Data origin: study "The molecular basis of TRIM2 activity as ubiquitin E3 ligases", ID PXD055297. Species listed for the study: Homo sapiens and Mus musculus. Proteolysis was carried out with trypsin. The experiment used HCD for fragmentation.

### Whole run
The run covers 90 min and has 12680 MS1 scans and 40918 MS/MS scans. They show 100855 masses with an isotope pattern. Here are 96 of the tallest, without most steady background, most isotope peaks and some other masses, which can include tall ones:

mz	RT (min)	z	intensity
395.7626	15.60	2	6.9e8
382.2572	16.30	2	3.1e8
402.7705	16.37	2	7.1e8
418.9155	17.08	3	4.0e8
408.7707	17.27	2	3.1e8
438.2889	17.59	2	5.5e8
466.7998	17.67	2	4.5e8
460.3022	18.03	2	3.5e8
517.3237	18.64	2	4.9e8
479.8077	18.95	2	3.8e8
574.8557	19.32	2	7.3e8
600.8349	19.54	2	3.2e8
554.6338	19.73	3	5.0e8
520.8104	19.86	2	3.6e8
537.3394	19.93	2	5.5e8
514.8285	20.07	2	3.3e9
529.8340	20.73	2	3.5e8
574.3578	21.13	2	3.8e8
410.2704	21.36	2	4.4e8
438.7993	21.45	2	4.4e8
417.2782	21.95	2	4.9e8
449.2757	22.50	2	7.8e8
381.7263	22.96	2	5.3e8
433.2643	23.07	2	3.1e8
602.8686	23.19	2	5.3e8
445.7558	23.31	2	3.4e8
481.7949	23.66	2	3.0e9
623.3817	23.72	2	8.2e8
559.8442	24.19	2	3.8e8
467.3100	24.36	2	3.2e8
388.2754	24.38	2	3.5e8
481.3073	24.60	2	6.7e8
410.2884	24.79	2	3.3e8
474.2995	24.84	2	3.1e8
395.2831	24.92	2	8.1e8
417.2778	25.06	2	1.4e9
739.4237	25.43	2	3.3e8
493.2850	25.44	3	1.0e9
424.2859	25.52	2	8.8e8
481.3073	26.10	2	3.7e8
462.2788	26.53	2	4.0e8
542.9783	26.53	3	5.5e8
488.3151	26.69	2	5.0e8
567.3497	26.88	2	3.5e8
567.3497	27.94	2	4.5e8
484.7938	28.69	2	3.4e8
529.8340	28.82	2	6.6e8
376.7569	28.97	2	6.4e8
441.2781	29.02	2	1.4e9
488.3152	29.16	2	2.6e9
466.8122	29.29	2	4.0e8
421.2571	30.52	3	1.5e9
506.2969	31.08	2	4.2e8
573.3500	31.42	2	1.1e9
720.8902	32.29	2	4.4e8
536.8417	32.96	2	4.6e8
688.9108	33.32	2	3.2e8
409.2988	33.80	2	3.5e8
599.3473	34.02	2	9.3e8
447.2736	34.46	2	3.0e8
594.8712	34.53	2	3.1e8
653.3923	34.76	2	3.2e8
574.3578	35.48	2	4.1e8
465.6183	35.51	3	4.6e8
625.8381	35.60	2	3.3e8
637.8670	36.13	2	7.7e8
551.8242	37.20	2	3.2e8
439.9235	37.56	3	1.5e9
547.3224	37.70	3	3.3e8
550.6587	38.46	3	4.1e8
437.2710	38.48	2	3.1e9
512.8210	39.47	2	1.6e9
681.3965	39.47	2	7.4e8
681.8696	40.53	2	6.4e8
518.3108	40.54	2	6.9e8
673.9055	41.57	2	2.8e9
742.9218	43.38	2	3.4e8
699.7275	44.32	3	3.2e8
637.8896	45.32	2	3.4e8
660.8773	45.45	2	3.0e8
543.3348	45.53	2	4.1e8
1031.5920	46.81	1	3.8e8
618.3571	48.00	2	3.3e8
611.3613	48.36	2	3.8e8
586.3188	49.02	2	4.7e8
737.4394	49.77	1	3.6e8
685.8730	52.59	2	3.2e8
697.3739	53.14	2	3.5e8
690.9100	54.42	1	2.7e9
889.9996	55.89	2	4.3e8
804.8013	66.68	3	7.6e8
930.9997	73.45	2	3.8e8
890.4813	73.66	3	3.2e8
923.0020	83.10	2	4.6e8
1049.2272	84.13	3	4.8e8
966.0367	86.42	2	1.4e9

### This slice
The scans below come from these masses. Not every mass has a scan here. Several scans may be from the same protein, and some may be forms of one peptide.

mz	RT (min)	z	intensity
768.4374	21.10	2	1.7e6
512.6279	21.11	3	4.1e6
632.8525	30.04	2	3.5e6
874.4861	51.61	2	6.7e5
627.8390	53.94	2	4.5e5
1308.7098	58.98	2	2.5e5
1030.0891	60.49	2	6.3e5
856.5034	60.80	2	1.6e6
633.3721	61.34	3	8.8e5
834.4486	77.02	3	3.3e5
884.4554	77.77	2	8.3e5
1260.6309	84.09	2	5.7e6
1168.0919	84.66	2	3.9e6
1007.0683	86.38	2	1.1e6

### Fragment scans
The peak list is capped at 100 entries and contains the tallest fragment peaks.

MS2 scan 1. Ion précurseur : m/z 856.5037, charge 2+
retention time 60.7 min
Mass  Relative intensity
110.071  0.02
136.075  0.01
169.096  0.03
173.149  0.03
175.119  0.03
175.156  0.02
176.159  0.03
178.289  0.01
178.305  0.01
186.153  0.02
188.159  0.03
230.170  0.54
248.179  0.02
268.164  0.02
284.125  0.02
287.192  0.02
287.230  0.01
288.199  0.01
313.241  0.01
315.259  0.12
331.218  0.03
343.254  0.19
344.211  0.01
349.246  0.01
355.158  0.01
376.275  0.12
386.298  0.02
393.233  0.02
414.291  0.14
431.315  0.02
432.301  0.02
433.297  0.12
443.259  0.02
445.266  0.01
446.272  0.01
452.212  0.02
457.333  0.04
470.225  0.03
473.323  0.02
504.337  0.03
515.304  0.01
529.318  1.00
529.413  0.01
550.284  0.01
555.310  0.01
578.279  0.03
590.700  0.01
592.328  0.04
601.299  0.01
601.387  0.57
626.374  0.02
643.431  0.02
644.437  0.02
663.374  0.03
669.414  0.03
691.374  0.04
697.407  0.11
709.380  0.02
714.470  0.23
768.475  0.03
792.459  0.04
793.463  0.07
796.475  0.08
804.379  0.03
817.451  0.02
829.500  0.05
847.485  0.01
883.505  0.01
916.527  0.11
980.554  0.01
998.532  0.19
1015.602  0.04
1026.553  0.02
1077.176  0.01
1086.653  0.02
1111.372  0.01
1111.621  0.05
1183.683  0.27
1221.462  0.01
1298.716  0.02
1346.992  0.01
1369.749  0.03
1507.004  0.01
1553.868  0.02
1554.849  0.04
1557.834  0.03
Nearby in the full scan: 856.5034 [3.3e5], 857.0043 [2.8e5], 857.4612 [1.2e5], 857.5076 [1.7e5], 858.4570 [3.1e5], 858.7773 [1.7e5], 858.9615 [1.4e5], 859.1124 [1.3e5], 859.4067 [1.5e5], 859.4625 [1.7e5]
What each peak is:
y1	376.275
y2	433.297
y3	504.337
y4	601.387
y5	714.470
y6	829.500
y7	916.527
y8	1015.602
y10	1183.683
y11	1298.716
y12	1369.749
b1	343.254
b2	414.291
b3	529.318
b4	626.374
b5	697.407
b6	796.475
b7	883.505
b8	998.532
b9	1111.621
a1	315.259
a2	386.298
a5	669.414
internal PA	169.096
internal PAV	268.164
internal ADP	284.125
internal PAVSD	470.225
tag ion	230.170
Candidate sequences:
1) (tmt)-LADPAVSDLPAGK(tmt)	very strong
From: Zinc finger protein 346 (Znf346, Q9R0B7)

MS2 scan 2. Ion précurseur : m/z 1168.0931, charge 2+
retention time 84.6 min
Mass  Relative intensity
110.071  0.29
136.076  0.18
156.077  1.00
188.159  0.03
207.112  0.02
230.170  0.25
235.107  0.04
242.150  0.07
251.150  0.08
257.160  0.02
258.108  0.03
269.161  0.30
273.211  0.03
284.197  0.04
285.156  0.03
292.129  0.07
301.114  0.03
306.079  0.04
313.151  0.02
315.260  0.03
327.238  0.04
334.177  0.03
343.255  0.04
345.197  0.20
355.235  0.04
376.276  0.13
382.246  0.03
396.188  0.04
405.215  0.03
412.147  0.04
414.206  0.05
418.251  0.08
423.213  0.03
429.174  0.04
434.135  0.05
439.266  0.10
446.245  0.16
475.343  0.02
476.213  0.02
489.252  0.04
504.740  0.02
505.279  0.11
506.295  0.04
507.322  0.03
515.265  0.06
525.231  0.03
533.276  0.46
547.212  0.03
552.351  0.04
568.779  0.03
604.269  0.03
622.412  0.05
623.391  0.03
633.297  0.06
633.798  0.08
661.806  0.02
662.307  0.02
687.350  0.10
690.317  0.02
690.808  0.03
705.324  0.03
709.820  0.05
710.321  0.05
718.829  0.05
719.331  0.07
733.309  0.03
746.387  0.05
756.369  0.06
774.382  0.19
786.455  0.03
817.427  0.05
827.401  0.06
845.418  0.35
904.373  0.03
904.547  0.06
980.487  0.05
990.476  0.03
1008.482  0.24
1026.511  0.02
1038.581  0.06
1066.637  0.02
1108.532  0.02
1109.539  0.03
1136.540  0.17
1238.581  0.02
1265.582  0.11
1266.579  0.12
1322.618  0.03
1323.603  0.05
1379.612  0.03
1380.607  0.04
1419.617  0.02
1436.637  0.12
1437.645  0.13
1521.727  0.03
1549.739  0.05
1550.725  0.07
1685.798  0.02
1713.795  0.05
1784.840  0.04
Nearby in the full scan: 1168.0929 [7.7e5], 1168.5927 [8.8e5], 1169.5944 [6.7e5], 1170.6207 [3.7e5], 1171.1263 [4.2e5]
What each peak is:
y1	156.077
y2	269.161
y3	382.246
y4	439.266
y5	552.351
y6	623.391
y7	786.455
b1	345.197
b2	446.245
b3	533.276
b5	687.350
b6	774.382
b7	845.418
b8	1008.482
b9	1136.540
b10	1265.582
b13	1436.637
b14	1549.739
y2-H2O	251.150
b3-H2O	515.265
b6-H2O	756.369
b7-H2O	827.401
b8-H2O	990.476
b13-NH3	1419.617
a2	418.251
a3	505.279
a6	746.387
a7	817.427
a8	980.487
internal AY-CO	207.112
internal AY	235.107
internal ALG	242.150
internal QE	258.108
internal LGL	284.197
internal GGGL	285.156
internal YQ	292.129
internal EGGG	301.114
internal PGSA	313.151
internal GLY	334.177
internal ALGL	355.235
internal GLYA	405.215
internal PGSAY	476.213
internal PGSAYQ	604.269
imm. H	110.071
imm. Y	136.076
tag ion	230.170
b10 isotope	1266.579
b13 isotope	1437.645
Candidate sequences:
1) (tmt)-DTSPGSAYQEGGGLYALGLIH	very strong
From: 26S proteasome non-ATPase regulatory subunit 1 (Psmd1, Q3TXS7)

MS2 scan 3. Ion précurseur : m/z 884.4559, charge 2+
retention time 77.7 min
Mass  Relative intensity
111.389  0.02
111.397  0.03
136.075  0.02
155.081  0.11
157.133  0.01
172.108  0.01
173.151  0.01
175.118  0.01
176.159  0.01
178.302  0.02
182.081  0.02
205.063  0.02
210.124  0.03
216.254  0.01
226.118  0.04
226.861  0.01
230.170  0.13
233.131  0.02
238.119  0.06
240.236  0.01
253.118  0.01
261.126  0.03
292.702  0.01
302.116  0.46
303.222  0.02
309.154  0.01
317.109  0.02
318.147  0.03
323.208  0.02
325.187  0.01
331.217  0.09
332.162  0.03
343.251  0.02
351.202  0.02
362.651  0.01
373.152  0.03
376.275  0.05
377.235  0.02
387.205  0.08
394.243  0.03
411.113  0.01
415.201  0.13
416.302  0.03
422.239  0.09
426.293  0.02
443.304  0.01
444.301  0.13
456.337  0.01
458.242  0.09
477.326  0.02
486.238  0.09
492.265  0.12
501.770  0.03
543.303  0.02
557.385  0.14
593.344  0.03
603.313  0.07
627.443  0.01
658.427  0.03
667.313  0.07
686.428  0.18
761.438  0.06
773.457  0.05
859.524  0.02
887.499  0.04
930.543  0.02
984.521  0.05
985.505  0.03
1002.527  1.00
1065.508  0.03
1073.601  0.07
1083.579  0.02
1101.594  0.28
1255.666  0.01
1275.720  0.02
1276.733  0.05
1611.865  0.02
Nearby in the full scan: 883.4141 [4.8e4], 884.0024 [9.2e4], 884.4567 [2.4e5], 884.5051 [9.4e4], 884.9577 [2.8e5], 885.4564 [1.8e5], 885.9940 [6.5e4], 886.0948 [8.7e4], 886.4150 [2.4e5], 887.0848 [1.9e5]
What each peak is:
y1	182.081
y2	253.118
y6	667.313
b1	331.217
b2	444.301
b3	557.385
b4	686.428
b5	773.457
b6	887.499
b7	1002.527
b8	1101.594
b10	1255.666
y6-CH4SO	603.313
b2-H2O	426.293
b7-H2O	984.521
b7-NH3	985.505
b8-H2O	1083.579
a1	303.222
a2	416.302
a8	1073.601
internal PG	155.081
internal GM(ox)	205.063
internal M(ox)L-CO	233.131
internal M(ox)L	261.126
internal PGM(ox)	302.116
internal SND	317.109
internal GM(ox)L	318.147
internal M(ox)LA	332.162
internal PGM(ox)L	415.201
internal PGM(ox)LA	486.238
imm. Y	136.075
tag ion	230.170
Candidate sequences:
1) (tmt)-TILESNDVPGM(ox)LAY	strong
From: 26S proteasome non-ATPase regulatory subunit 1 (Psmd1, Q3TXS7)

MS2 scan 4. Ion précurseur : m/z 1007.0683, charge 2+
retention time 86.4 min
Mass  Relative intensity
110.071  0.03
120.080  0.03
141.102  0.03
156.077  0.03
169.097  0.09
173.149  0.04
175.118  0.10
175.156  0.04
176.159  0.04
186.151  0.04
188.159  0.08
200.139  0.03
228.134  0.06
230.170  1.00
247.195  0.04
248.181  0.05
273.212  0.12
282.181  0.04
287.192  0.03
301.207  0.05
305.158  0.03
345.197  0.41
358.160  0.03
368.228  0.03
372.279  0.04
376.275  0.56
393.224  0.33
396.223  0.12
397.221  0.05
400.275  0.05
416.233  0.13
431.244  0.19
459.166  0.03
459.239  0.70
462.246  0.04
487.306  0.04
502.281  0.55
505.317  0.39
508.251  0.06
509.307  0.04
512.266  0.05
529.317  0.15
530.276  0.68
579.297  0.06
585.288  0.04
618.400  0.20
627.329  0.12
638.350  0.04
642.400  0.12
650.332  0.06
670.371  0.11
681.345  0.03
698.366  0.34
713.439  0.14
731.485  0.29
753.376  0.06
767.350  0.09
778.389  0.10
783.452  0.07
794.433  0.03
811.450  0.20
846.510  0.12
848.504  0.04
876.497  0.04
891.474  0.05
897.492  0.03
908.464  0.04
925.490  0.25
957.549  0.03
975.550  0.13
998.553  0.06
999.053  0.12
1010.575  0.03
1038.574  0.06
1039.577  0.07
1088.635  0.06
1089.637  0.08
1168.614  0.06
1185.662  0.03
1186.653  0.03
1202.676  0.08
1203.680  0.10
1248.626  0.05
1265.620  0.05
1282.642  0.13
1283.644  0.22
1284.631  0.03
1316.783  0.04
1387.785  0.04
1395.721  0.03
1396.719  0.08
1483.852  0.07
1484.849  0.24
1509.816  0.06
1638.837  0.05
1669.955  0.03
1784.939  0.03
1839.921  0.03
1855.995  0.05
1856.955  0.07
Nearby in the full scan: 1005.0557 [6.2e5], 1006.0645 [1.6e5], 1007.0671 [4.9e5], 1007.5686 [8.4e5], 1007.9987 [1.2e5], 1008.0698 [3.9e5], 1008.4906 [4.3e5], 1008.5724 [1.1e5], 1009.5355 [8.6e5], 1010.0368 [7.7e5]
What each peak is:
y1	376.275
y2	505.317
y3	618.400
y4	731.485
y5	846.510
y6	975.550
y7	1088.635
y8	1202.676
y11	1483.852
b1	345.197
b2	459.239
b3	530.276
b4	627.329
b5	698.366
b6	811.450
b7	925.490
b8	1038.574
b10	1282.642
b11	1395.721
y2-H2O	487.306
y6-H2O	957.549
y8-NH3	1185.662
b3-H2O	512.266
b5-NH3	681.345
b7-NH3	908.464
b10-NH3	1265.620
a2	431.244
a3	502.281
a5	670.371
a6	783.452
a7	897.492
a8	1010.575
parent-NH3 2+	998.553
internal AP-CO	141.102
internal AP	169.097
internal LN-CO	200.139
internal LN	228.134
internal PAL	282.181
internal IED	358.160
internal PALN	396.223
internal PALNI	509.307
internal PALNIE	638.350
tag ion	230.170
parent-NH3 2+ isotope	999.053
b8 isotope	1039.577
y7 isotope	1089.637
y8 isotope	1203.680
Candidate sequences:
1) (tmt)-DNAPALNIEDLIEK(tmt)	very strong
From: Protein CIP2A (Cip2a, Q8BWY9)

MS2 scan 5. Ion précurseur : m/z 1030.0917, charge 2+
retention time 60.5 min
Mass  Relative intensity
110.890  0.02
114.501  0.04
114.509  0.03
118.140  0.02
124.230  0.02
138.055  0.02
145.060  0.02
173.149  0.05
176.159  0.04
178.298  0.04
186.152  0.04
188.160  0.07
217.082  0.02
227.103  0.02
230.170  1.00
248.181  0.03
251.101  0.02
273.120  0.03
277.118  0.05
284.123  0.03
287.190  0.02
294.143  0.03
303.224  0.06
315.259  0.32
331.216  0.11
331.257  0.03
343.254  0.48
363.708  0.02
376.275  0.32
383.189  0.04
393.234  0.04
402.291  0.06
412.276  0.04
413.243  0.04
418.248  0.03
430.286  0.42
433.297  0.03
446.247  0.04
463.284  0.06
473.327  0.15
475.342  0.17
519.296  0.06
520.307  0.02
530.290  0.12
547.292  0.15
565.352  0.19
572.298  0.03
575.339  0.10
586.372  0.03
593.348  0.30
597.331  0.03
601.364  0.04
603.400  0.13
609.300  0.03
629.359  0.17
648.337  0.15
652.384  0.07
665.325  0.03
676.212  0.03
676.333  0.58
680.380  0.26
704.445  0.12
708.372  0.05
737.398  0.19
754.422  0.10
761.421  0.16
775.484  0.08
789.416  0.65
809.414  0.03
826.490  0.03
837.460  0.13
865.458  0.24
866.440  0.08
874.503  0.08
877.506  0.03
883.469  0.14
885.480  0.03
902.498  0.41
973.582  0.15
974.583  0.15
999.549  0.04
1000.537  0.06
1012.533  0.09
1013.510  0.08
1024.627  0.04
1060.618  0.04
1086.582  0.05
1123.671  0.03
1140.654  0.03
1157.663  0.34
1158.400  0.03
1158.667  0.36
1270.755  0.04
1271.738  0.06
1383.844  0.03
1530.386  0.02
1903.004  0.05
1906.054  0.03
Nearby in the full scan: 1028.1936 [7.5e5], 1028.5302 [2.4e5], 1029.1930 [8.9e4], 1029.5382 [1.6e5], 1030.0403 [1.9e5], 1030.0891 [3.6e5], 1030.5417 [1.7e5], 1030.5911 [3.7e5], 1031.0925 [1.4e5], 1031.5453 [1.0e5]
What each peak is:
y1	376.275
y2	475.342
y3	603.400
y4	704.445
y5	775.484
y7	973.582
y8	1060.618
y9	1157.663
y10	1270.755
y11	1383.844
b1	331.216
b2	418.248
b3	547.292
b4	676.333
b5	789.416
b6	902.498
b7	999.549
b8	1086.582
y3-NH3	586.372
y9-NH3	1140.654
a1	303.224
a3	519.296
a4	648.337
a5	761.421
a6	874.503
internal PSPT	383.189
tag ion	230.170
y7 isotope	974.583
y9 isotope	1158.667
Candidate sequences:
1) (tmt)-TSEELLPSPTATQVK(tmt)	very strong
From: NADH dehydrogenase [ubiquinone] 1 alpha subcomplex assembly factor 2 (Ndufaf2, Q59J78)

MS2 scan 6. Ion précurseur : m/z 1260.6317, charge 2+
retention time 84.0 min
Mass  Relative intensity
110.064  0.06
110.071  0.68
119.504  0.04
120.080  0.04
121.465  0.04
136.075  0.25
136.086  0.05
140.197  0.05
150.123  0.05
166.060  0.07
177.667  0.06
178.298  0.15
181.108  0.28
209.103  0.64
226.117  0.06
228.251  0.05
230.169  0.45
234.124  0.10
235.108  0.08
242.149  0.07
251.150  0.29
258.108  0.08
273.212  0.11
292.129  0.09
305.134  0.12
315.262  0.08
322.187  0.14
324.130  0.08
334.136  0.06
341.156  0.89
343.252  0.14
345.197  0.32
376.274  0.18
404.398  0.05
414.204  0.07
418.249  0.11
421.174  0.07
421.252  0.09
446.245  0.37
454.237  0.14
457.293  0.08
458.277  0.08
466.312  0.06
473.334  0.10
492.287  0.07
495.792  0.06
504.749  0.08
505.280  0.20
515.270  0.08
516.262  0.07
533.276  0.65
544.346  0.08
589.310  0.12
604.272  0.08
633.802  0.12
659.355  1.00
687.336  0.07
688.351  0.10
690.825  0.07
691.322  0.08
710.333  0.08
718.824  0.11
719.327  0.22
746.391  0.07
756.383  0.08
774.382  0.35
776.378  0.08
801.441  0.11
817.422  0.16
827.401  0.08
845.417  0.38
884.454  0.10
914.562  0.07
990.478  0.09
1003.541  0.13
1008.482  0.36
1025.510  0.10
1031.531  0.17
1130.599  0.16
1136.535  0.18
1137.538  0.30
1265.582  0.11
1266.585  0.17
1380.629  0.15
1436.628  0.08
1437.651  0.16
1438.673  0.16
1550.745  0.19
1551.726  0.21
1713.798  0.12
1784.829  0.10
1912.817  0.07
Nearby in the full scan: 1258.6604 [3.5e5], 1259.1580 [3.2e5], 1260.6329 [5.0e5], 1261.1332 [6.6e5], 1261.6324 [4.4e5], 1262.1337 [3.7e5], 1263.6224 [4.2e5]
Against scan 2, this peptide measures about 185.08 Da heavier. Shared peaks include scan 2's b1, b2, b3, b6, b7, b8, b9 and b10. Shifted by that mass: that scan's y1 to 341.156 (y3 here), y2 to 454.237 (y4 here).
What each peak is:
y3	341.156
y4	454.237
b1	345.197
b2	446.245
b3	533.276
b6	774.382
b7	845.417
b8	1008.482
b9	1136.535
b10	1265.582
y3-NH3	324.130
b3-H2O	515.270
b7-H2O	827.401
b8-H2O	990.478
a2	418.249
a3	505.280
a6	746.391
a7	817.422
internal ALG	242.149
internal IHA	322.187
internal YQE	421.174
internal GLIH	421.252
internal PGSAYQ	604.272
imm. H	110.071
imm. Y	136.075
tag ion	230.169
Candidate sequences:
1) (tmt)-DTSPGSAYQEGGGLYALGLIHAN	very strong
From: 26S proteasome non-ATPase regulatory subunit 1 (Psmd1, Q3TXS7)

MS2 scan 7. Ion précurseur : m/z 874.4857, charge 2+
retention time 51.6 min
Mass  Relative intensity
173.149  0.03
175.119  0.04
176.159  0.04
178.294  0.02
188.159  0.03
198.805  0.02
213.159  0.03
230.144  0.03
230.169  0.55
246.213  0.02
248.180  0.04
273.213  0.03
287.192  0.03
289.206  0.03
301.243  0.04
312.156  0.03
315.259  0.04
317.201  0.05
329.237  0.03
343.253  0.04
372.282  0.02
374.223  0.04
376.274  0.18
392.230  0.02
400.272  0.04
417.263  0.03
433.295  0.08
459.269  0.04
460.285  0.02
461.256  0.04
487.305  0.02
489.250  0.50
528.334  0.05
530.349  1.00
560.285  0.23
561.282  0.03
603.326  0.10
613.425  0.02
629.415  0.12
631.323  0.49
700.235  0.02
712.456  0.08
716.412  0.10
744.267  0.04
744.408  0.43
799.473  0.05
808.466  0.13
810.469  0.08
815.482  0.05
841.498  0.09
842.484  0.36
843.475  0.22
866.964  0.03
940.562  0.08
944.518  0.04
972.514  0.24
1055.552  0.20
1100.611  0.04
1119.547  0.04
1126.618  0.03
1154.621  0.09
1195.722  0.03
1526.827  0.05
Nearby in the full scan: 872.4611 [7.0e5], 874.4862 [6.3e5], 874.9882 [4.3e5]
What each peak is:
y1	376.274
y2	433.295
y3	530.349
y4	629.415
b1	317.201
b2	374.223
b3	489.250
b4	560.285
b5	631.323
b6	744.408
b7	843.475
b8	972.514
b9	1119.547
y5-CH4SO	712.456
y6-CH4SO	841.498
y7-CH4SO	940.562
y8-NH3	1100.611
y10-CH4SO	1195.722
b9-CH4SO	1055.552
b10-CH4SO	1154.621
a1	289.206
a3	461.256
a5	603.326
a6	716.412
a7	815.482
a8	944.518
parent-CH4SO 2+	842.484
internal IV	213.159
tag ion	230.169
Candidate sequences:
1) (tmt)-SGDAAIVEM(ox)VPGK(tmt)	very strong
From: Elongation factor 1-alpha 2 (Eef1a2, P62631)

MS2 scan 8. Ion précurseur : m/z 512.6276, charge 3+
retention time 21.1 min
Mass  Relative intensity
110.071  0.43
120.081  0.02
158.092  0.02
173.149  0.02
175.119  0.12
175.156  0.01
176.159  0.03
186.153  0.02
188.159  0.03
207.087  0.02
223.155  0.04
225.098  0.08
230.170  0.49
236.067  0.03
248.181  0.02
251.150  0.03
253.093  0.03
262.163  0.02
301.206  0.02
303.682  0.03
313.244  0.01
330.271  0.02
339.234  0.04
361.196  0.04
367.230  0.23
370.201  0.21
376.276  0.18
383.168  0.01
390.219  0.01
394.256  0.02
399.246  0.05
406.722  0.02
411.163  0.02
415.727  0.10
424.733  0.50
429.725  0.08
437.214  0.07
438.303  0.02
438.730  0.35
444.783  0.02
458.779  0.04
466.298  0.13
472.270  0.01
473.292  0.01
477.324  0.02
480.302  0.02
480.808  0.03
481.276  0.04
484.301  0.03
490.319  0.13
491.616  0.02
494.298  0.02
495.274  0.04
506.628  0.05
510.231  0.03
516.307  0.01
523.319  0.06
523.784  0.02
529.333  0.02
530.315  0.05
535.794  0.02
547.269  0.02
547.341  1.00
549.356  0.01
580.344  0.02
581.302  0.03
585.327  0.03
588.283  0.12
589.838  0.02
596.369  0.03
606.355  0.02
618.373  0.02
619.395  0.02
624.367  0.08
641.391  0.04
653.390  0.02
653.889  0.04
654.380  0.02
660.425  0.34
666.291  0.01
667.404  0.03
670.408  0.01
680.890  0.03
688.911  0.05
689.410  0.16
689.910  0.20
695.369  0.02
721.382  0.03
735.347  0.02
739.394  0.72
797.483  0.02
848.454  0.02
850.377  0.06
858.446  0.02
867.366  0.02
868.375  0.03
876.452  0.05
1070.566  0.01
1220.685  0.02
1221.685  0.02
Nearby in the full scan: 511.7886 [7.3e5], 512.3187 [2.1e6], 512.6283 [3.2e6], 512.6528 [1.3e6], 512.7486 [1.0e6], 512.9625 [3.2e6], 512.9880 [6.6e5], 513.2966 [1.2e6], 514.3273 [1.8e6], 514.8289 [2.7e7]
What each peak is:
y1	376.276
y2	490.319
y3	547.341
y4	660.425
y5	797.483
y5 2+	399.246
y8 2+	535.794
y9 2+	585.327
b1	367.230
b2	466.298
b3	523.319
b3 2+	262.163
b4	624.367
b5	739.394
b5 2+	370.201
b6	876.452
b6 2+	438.730
b7 2+	495.274
b8 2+	523.784
y2-NH3	473.292
y3-H2O	529.333
y3-NH3	530.315
b4-H2O	606.355
b4-H2O 2+	303.682
b5-H2O	721.382
b5-H2O 2+	361.196
b6-H2O	858.446
b6-H2O 2+	429.725
a1	339.234
a2	438.303
a4	596.369
a6	848.454
parent-H2O 3+	506.628
internal HL-CO	223.155
internal DH-CO	225.098
internal HL	251.150
internal DH	253.093
internal GTDH	411.163
imm. H	110.071
tag ion	230.170
Candidate sequences:
1) (tmt)-HVGTDHLGNK(tmt)	very strong
From: NADH dehydrogenase [ubiquinone] 1 alpha subcomplex assembly factor 2 (Ndufaf2, Q59J78)

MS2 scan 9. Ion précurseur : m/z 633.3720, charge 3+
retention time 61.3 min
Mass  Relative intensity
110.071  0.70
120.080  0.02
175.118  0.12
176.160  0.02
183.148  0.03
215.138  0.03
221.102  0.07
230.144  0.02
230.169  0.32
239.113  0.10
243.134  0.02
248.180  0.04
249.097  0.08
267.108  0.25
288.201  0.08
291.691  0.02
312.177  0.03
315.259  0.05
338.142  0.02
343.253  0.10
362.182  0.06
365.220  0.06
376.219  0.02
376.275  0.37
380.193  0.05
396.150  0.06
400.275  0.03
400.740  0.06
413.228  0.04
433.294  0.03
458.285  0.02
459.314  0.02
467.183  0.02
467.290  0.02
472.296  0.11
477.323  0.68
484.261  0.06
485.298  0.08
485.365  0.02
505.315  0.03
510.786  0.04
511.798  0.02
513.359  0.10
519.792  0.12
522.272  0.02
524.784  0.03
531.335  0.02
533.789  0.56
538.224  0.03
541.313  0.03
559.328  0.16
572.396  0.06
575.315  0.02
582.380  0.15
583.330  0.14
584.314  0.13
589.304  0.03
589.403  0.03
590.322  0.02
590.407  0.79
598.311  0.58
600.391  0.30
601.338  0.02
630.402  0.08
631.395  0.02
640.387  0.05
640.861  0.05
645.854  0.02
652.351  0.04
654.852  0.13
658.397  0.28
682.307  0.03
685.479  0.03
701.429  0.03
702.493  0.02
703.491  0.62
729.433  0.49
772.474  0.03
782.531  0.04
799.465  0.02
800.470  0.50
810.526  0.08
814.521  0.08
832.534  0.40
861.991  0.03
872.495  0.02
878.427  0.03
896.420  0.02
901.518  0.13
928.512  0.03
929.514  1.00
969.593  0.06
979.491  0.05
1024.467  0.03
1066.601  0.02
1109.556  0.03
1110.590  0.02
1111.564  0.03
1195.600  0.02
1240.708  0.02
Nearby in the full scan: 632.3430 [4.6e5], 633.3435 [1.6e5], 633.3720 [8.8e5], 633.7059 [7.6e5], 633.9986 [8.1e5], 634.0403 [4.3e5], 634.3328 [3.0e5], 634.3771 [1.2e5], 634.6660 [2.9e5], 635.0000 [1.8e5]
What each peak is:
y1	376.275
y2	477.323
y3	590.407
y4	703.491
y5	832.534
y6	969.593
y6 2+	485.298
y9	1240.708
b1	343.253
b2	472.296
b3	559.328
b4	658.397
b5	729.433
b6	800.470
b7	929.514
b8 2+	533.789
b9 2+	598.311
b10 2+	654.852
y2-H2O	459.314
y3-H2O	572.396
y4-H2O	685.479
y5-H2O	814.521
b3-H2O	541.313
b4-H2O	640.387
b8-H2O 2+	524.784
b9-H2O 2+	589.304
a1	315.259
a3	531.335
a4	630.402
a6	772.474
a7	901.518
internal LT	215.138
internal EH-CO	239.113
internal EI	243.134
internal EH-H2O	249.097
internal EH	267.108
internal HEI-H2O	362.182
internal HEI	380.193
internal EHE	396.150
imm. H	110.071
tag ion	230.169
Candidate sequences:
1) (tmt)-LESVAAEHEILTK(tmt)	very strong
From: Protein CIP2A (Cip2a, Q8BWY9)

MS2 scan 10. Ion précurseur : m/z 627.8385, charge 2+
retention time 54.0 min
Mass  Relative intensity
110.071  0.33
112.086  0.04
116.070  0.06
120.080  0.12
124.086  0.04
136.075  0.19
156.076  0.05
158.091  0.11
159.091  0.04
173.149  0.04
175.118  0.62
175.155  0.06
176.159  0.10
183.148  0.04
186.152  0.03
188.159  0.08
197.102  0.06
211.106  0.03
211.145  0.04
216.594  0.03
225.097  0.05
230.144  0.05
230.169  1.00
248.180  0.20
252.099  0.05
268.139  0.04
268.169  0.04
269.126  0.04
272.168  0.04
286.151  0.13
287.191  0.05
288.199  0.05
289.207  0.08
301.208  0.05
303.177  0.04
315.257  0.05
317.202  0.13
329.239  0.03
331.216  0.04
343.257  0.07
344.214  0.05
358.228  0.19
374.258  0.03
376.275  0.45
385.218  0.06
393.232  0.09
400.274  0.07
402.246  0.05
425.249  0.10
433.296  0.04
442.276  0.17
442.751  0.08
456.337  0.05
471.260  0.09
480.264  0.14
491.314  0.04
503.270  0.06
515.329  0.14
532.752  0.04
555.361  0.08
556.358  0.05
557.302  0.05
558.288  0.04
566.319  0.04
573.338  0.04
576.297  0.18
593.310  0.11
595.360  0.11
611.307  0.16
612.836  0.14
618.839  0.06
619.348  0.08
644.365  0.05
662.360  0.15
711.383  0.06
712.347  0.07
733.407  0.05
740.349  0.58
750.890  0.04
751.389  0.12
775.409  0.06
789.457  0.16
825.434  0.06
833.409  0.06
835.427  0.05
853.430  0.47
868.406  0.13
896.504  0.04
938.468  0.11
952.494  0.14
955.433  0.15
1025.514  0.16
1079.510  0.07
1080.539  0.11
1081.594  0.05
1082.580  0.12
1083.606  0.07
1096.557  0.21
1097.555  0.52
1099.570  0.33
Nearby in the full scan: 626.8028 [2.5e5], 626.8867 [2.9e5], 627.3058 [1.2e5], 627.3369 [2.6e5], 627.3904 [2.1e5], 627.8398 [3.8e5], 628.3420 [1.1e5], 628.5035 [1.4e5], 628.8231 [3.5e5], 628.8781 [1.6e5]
What each peak is:
y1	175.118
y2	303.177
y3	402.246
y4	515.329
y5	644.365
y6	775.409
y7	938.468
b1	317.202
b2	480.264
b3	611.307
b4	740.349
b5	853.430
b6	952.494
b7	1080.539
y1-NH3	158.091
y2-NH3	286.151
y3-NH3	385.218
b5-H2O	835.427
a1	289.207
a4	712.347
a5	825.434
parent-H2O 2+	618.839
imm. R-NH3	112.086
imm. Y	136.075
tag ion	230.169
Candidate sequences:
1) (tmt)-SYMELVQR	very strong
From: Protein CIP2A (Cip2a, Q8BWY9)

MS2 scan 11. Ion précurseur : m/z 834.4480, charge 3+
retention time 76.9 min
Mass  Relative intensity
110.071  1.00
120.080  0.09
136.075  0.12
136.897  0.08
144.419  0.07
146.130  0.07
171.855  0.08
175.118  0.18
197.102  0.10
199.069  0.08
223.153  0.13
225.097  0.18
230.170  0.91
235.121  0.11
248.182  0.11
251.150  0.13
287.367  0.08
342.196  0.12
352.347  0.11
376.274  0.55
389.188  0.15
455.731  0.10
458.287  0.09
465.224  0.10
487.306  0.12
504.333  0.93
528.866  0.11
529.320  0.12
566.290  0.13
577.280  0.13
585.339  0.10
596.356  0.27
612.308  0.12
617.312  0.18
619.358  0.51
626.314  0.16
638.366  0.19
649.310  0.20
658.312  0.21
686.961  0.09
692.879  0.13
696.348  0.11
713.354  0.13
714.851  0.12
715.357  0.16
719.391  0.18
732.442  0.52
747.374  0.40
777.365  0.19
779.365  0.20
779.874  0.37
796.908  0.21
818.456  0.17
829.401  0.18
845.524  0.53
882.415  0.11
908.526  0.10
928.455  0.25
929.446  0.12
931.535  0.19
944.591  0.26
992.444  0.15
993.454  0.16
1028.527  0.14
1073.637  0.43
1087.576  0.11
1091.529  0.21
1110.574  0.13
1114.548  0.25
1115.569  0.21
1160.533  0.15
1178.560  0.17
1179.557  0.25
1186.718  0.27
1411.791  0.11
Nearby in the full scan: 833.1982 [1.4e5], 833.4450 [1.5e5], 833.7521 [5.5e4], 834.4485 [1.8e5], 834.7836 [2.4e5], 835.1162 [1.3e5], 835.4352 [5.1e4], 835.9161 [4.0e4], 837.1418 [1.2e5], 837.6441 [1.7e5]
What each peak is:
y1	376.274
y2	504.333
y3	619.358
y4	732.442
y5	845.524
y6	944.591
y7	1073.637
y8	1186.718
b3	577.280
b5	777.365
b7	992.444
b8	1091.529
b9	1178.560
b10 2+	658.312
b11 2+	714.851
b12 2+	779.365
y2-NH3	487.306
b7-CH4SO	928.455
b9-CH4SO	1114.548
b9-H2O	1160.533
b10-H2O 2+	649.310
internal SH-CO	197.102
internal HL-CO	223.153
internal SH	225.097
internal HL	251.150
imm. H	110.071
tag ion	230.170
b11 2+ isotope	715.357
b7 isotope	993.454
b9 isotope	1179.557
Candidate sequences:
1) (tmt)-M(ox)AEAESQVSHLEVILDQK(tmt)	very strong
From: ERC protein 2 (Erc2, Q6PH08)

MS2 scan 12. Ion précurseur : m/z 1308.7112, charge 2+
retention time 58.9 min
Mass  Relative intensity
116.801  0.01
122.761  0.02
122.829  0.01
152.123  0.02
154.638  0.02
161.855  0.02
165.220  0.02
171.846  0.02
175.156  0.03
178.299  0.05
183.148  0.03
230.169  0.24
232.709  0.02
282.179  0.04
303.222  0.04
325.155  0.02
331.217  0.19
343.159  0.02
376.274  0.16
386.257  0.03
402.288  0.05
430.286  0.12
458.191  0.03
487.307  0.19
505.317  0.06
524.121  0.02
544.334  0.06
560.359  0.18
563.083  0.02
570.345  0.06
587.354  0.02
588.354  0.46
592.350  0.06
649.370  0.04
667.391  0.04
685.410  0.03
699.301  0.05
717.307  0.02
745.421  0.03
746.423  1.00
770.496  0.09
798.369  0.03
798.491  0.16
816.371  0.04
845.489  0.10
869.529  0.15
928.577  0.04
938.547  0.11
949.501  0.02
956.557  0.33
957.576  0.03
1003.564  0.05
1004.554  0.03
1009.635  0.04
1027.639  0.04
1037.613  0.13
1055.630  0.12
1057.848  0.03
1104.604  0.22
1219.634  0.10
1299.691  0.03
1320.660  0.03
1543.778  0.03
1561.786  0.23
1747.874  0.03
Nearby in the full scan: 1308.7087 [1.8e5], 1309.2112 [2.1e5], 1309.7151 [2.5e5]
What each peak is:
y1	376.274
y2	505.317
y3	592.350
y4	649.370
y5	746.423
y6	845.489
y8	1003.564
y9	1104.604
y10	1219.634
y14	1561.786
y16	1747.874
b1	331.217
b2	430.286
b3	487.307
b4	588.354
b5	685.410
b6	798.491
b7	869.529
b8	956.557
b9	1055.630
y14-H2O	1543.778
b4-H2O	570.345
b5-H2O	667.391
b8-H2O	938.547
b9-H2O	1037.613
a1	303.222
a2	402.288
a4	560.359
a6	770.496
a9	1027.639
parent-H2O 2+	1299.691
internal PIA	282.179
internal PGST	343.159
tag ion	230.169
Candidate sequences:
1) (tmt)-TVGTPIASVPGSTN(deam)TGTVPGSEK(tmt)	very strong
From: 26S proteasome non-ATPase regulatory subunit 1 (Psmd1, Q3TXS7)

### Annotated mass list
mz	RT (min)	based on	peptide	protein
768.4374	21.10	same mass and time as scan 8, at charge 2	(tmt)-HVGTDHLGNK(tmt)	Ndufaf2
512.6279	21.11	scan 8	(tmt)-HVGTDHLGNK(tmt)	Ndufaf2
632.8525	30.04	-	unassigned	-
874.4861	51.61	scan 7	(tmt)-SGDAAIVEM(ox)VPGK(tmt)	Eef1a2
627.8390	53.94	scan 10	(tmt)-SYMELVQR	Cip2a
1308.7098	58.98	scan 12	(tmt)-TVGTPIASVPGSTN(deam)TGTVPGSEK(tmt)	Psmd1
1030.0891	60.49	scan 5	(tmt)-TSEELLPSPTATQVK(tmt)	Ndufaf2
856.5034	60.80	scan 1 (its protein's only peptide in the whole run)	(tmt)-LADPAVSDLPAGK(tmt)	Znf346 (rests on one peptide)
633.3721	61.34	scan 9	(tmt)-LESVAAEHEILTK(tmt)	Cip2a
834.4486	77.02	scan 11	(tmt)-M(ox)AEAESQVSHLEVILDQK(tmt)	Erc2
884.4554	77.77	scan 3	(tmt)-TILESNDVPGM(ox)LAY	Psmd1
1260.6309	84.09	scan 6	(tmt)-DTSPGSAYQEGGGLYALGLIHAN	Psmd1
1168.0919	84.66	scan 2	(tmt)-DTSPGSAYQEGGGLYALGLIH	Psmd1
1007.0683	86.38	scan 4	(tmt)-DNAPALNIEDLIEK(tmt)	Cip2a

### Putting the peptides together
- Scans 2, 3, 6 and 12: 4 peptides of 26S proteasome non-ATPase regulatory subunit 1 (Psmd1, Q3TXS7). These scans cover residues 166-179, 270-292 and 430-452 of its 953 residues.
- Scans 4, 9 and 10: 3 peptides of Protein CIP2A (Cip2a, Q8BWY9). These scans cover residues 592-605 and 719-739 of its 907 residues.
- Scans 5 and 8: 2 peptides of NADH dehydrogenase [ubiquinone] 1 alpha subcomplex assembly factor 2 (Ndufaf2, Q59J78). These scans cover residues 22-31 and 115-129 of its 168 residues.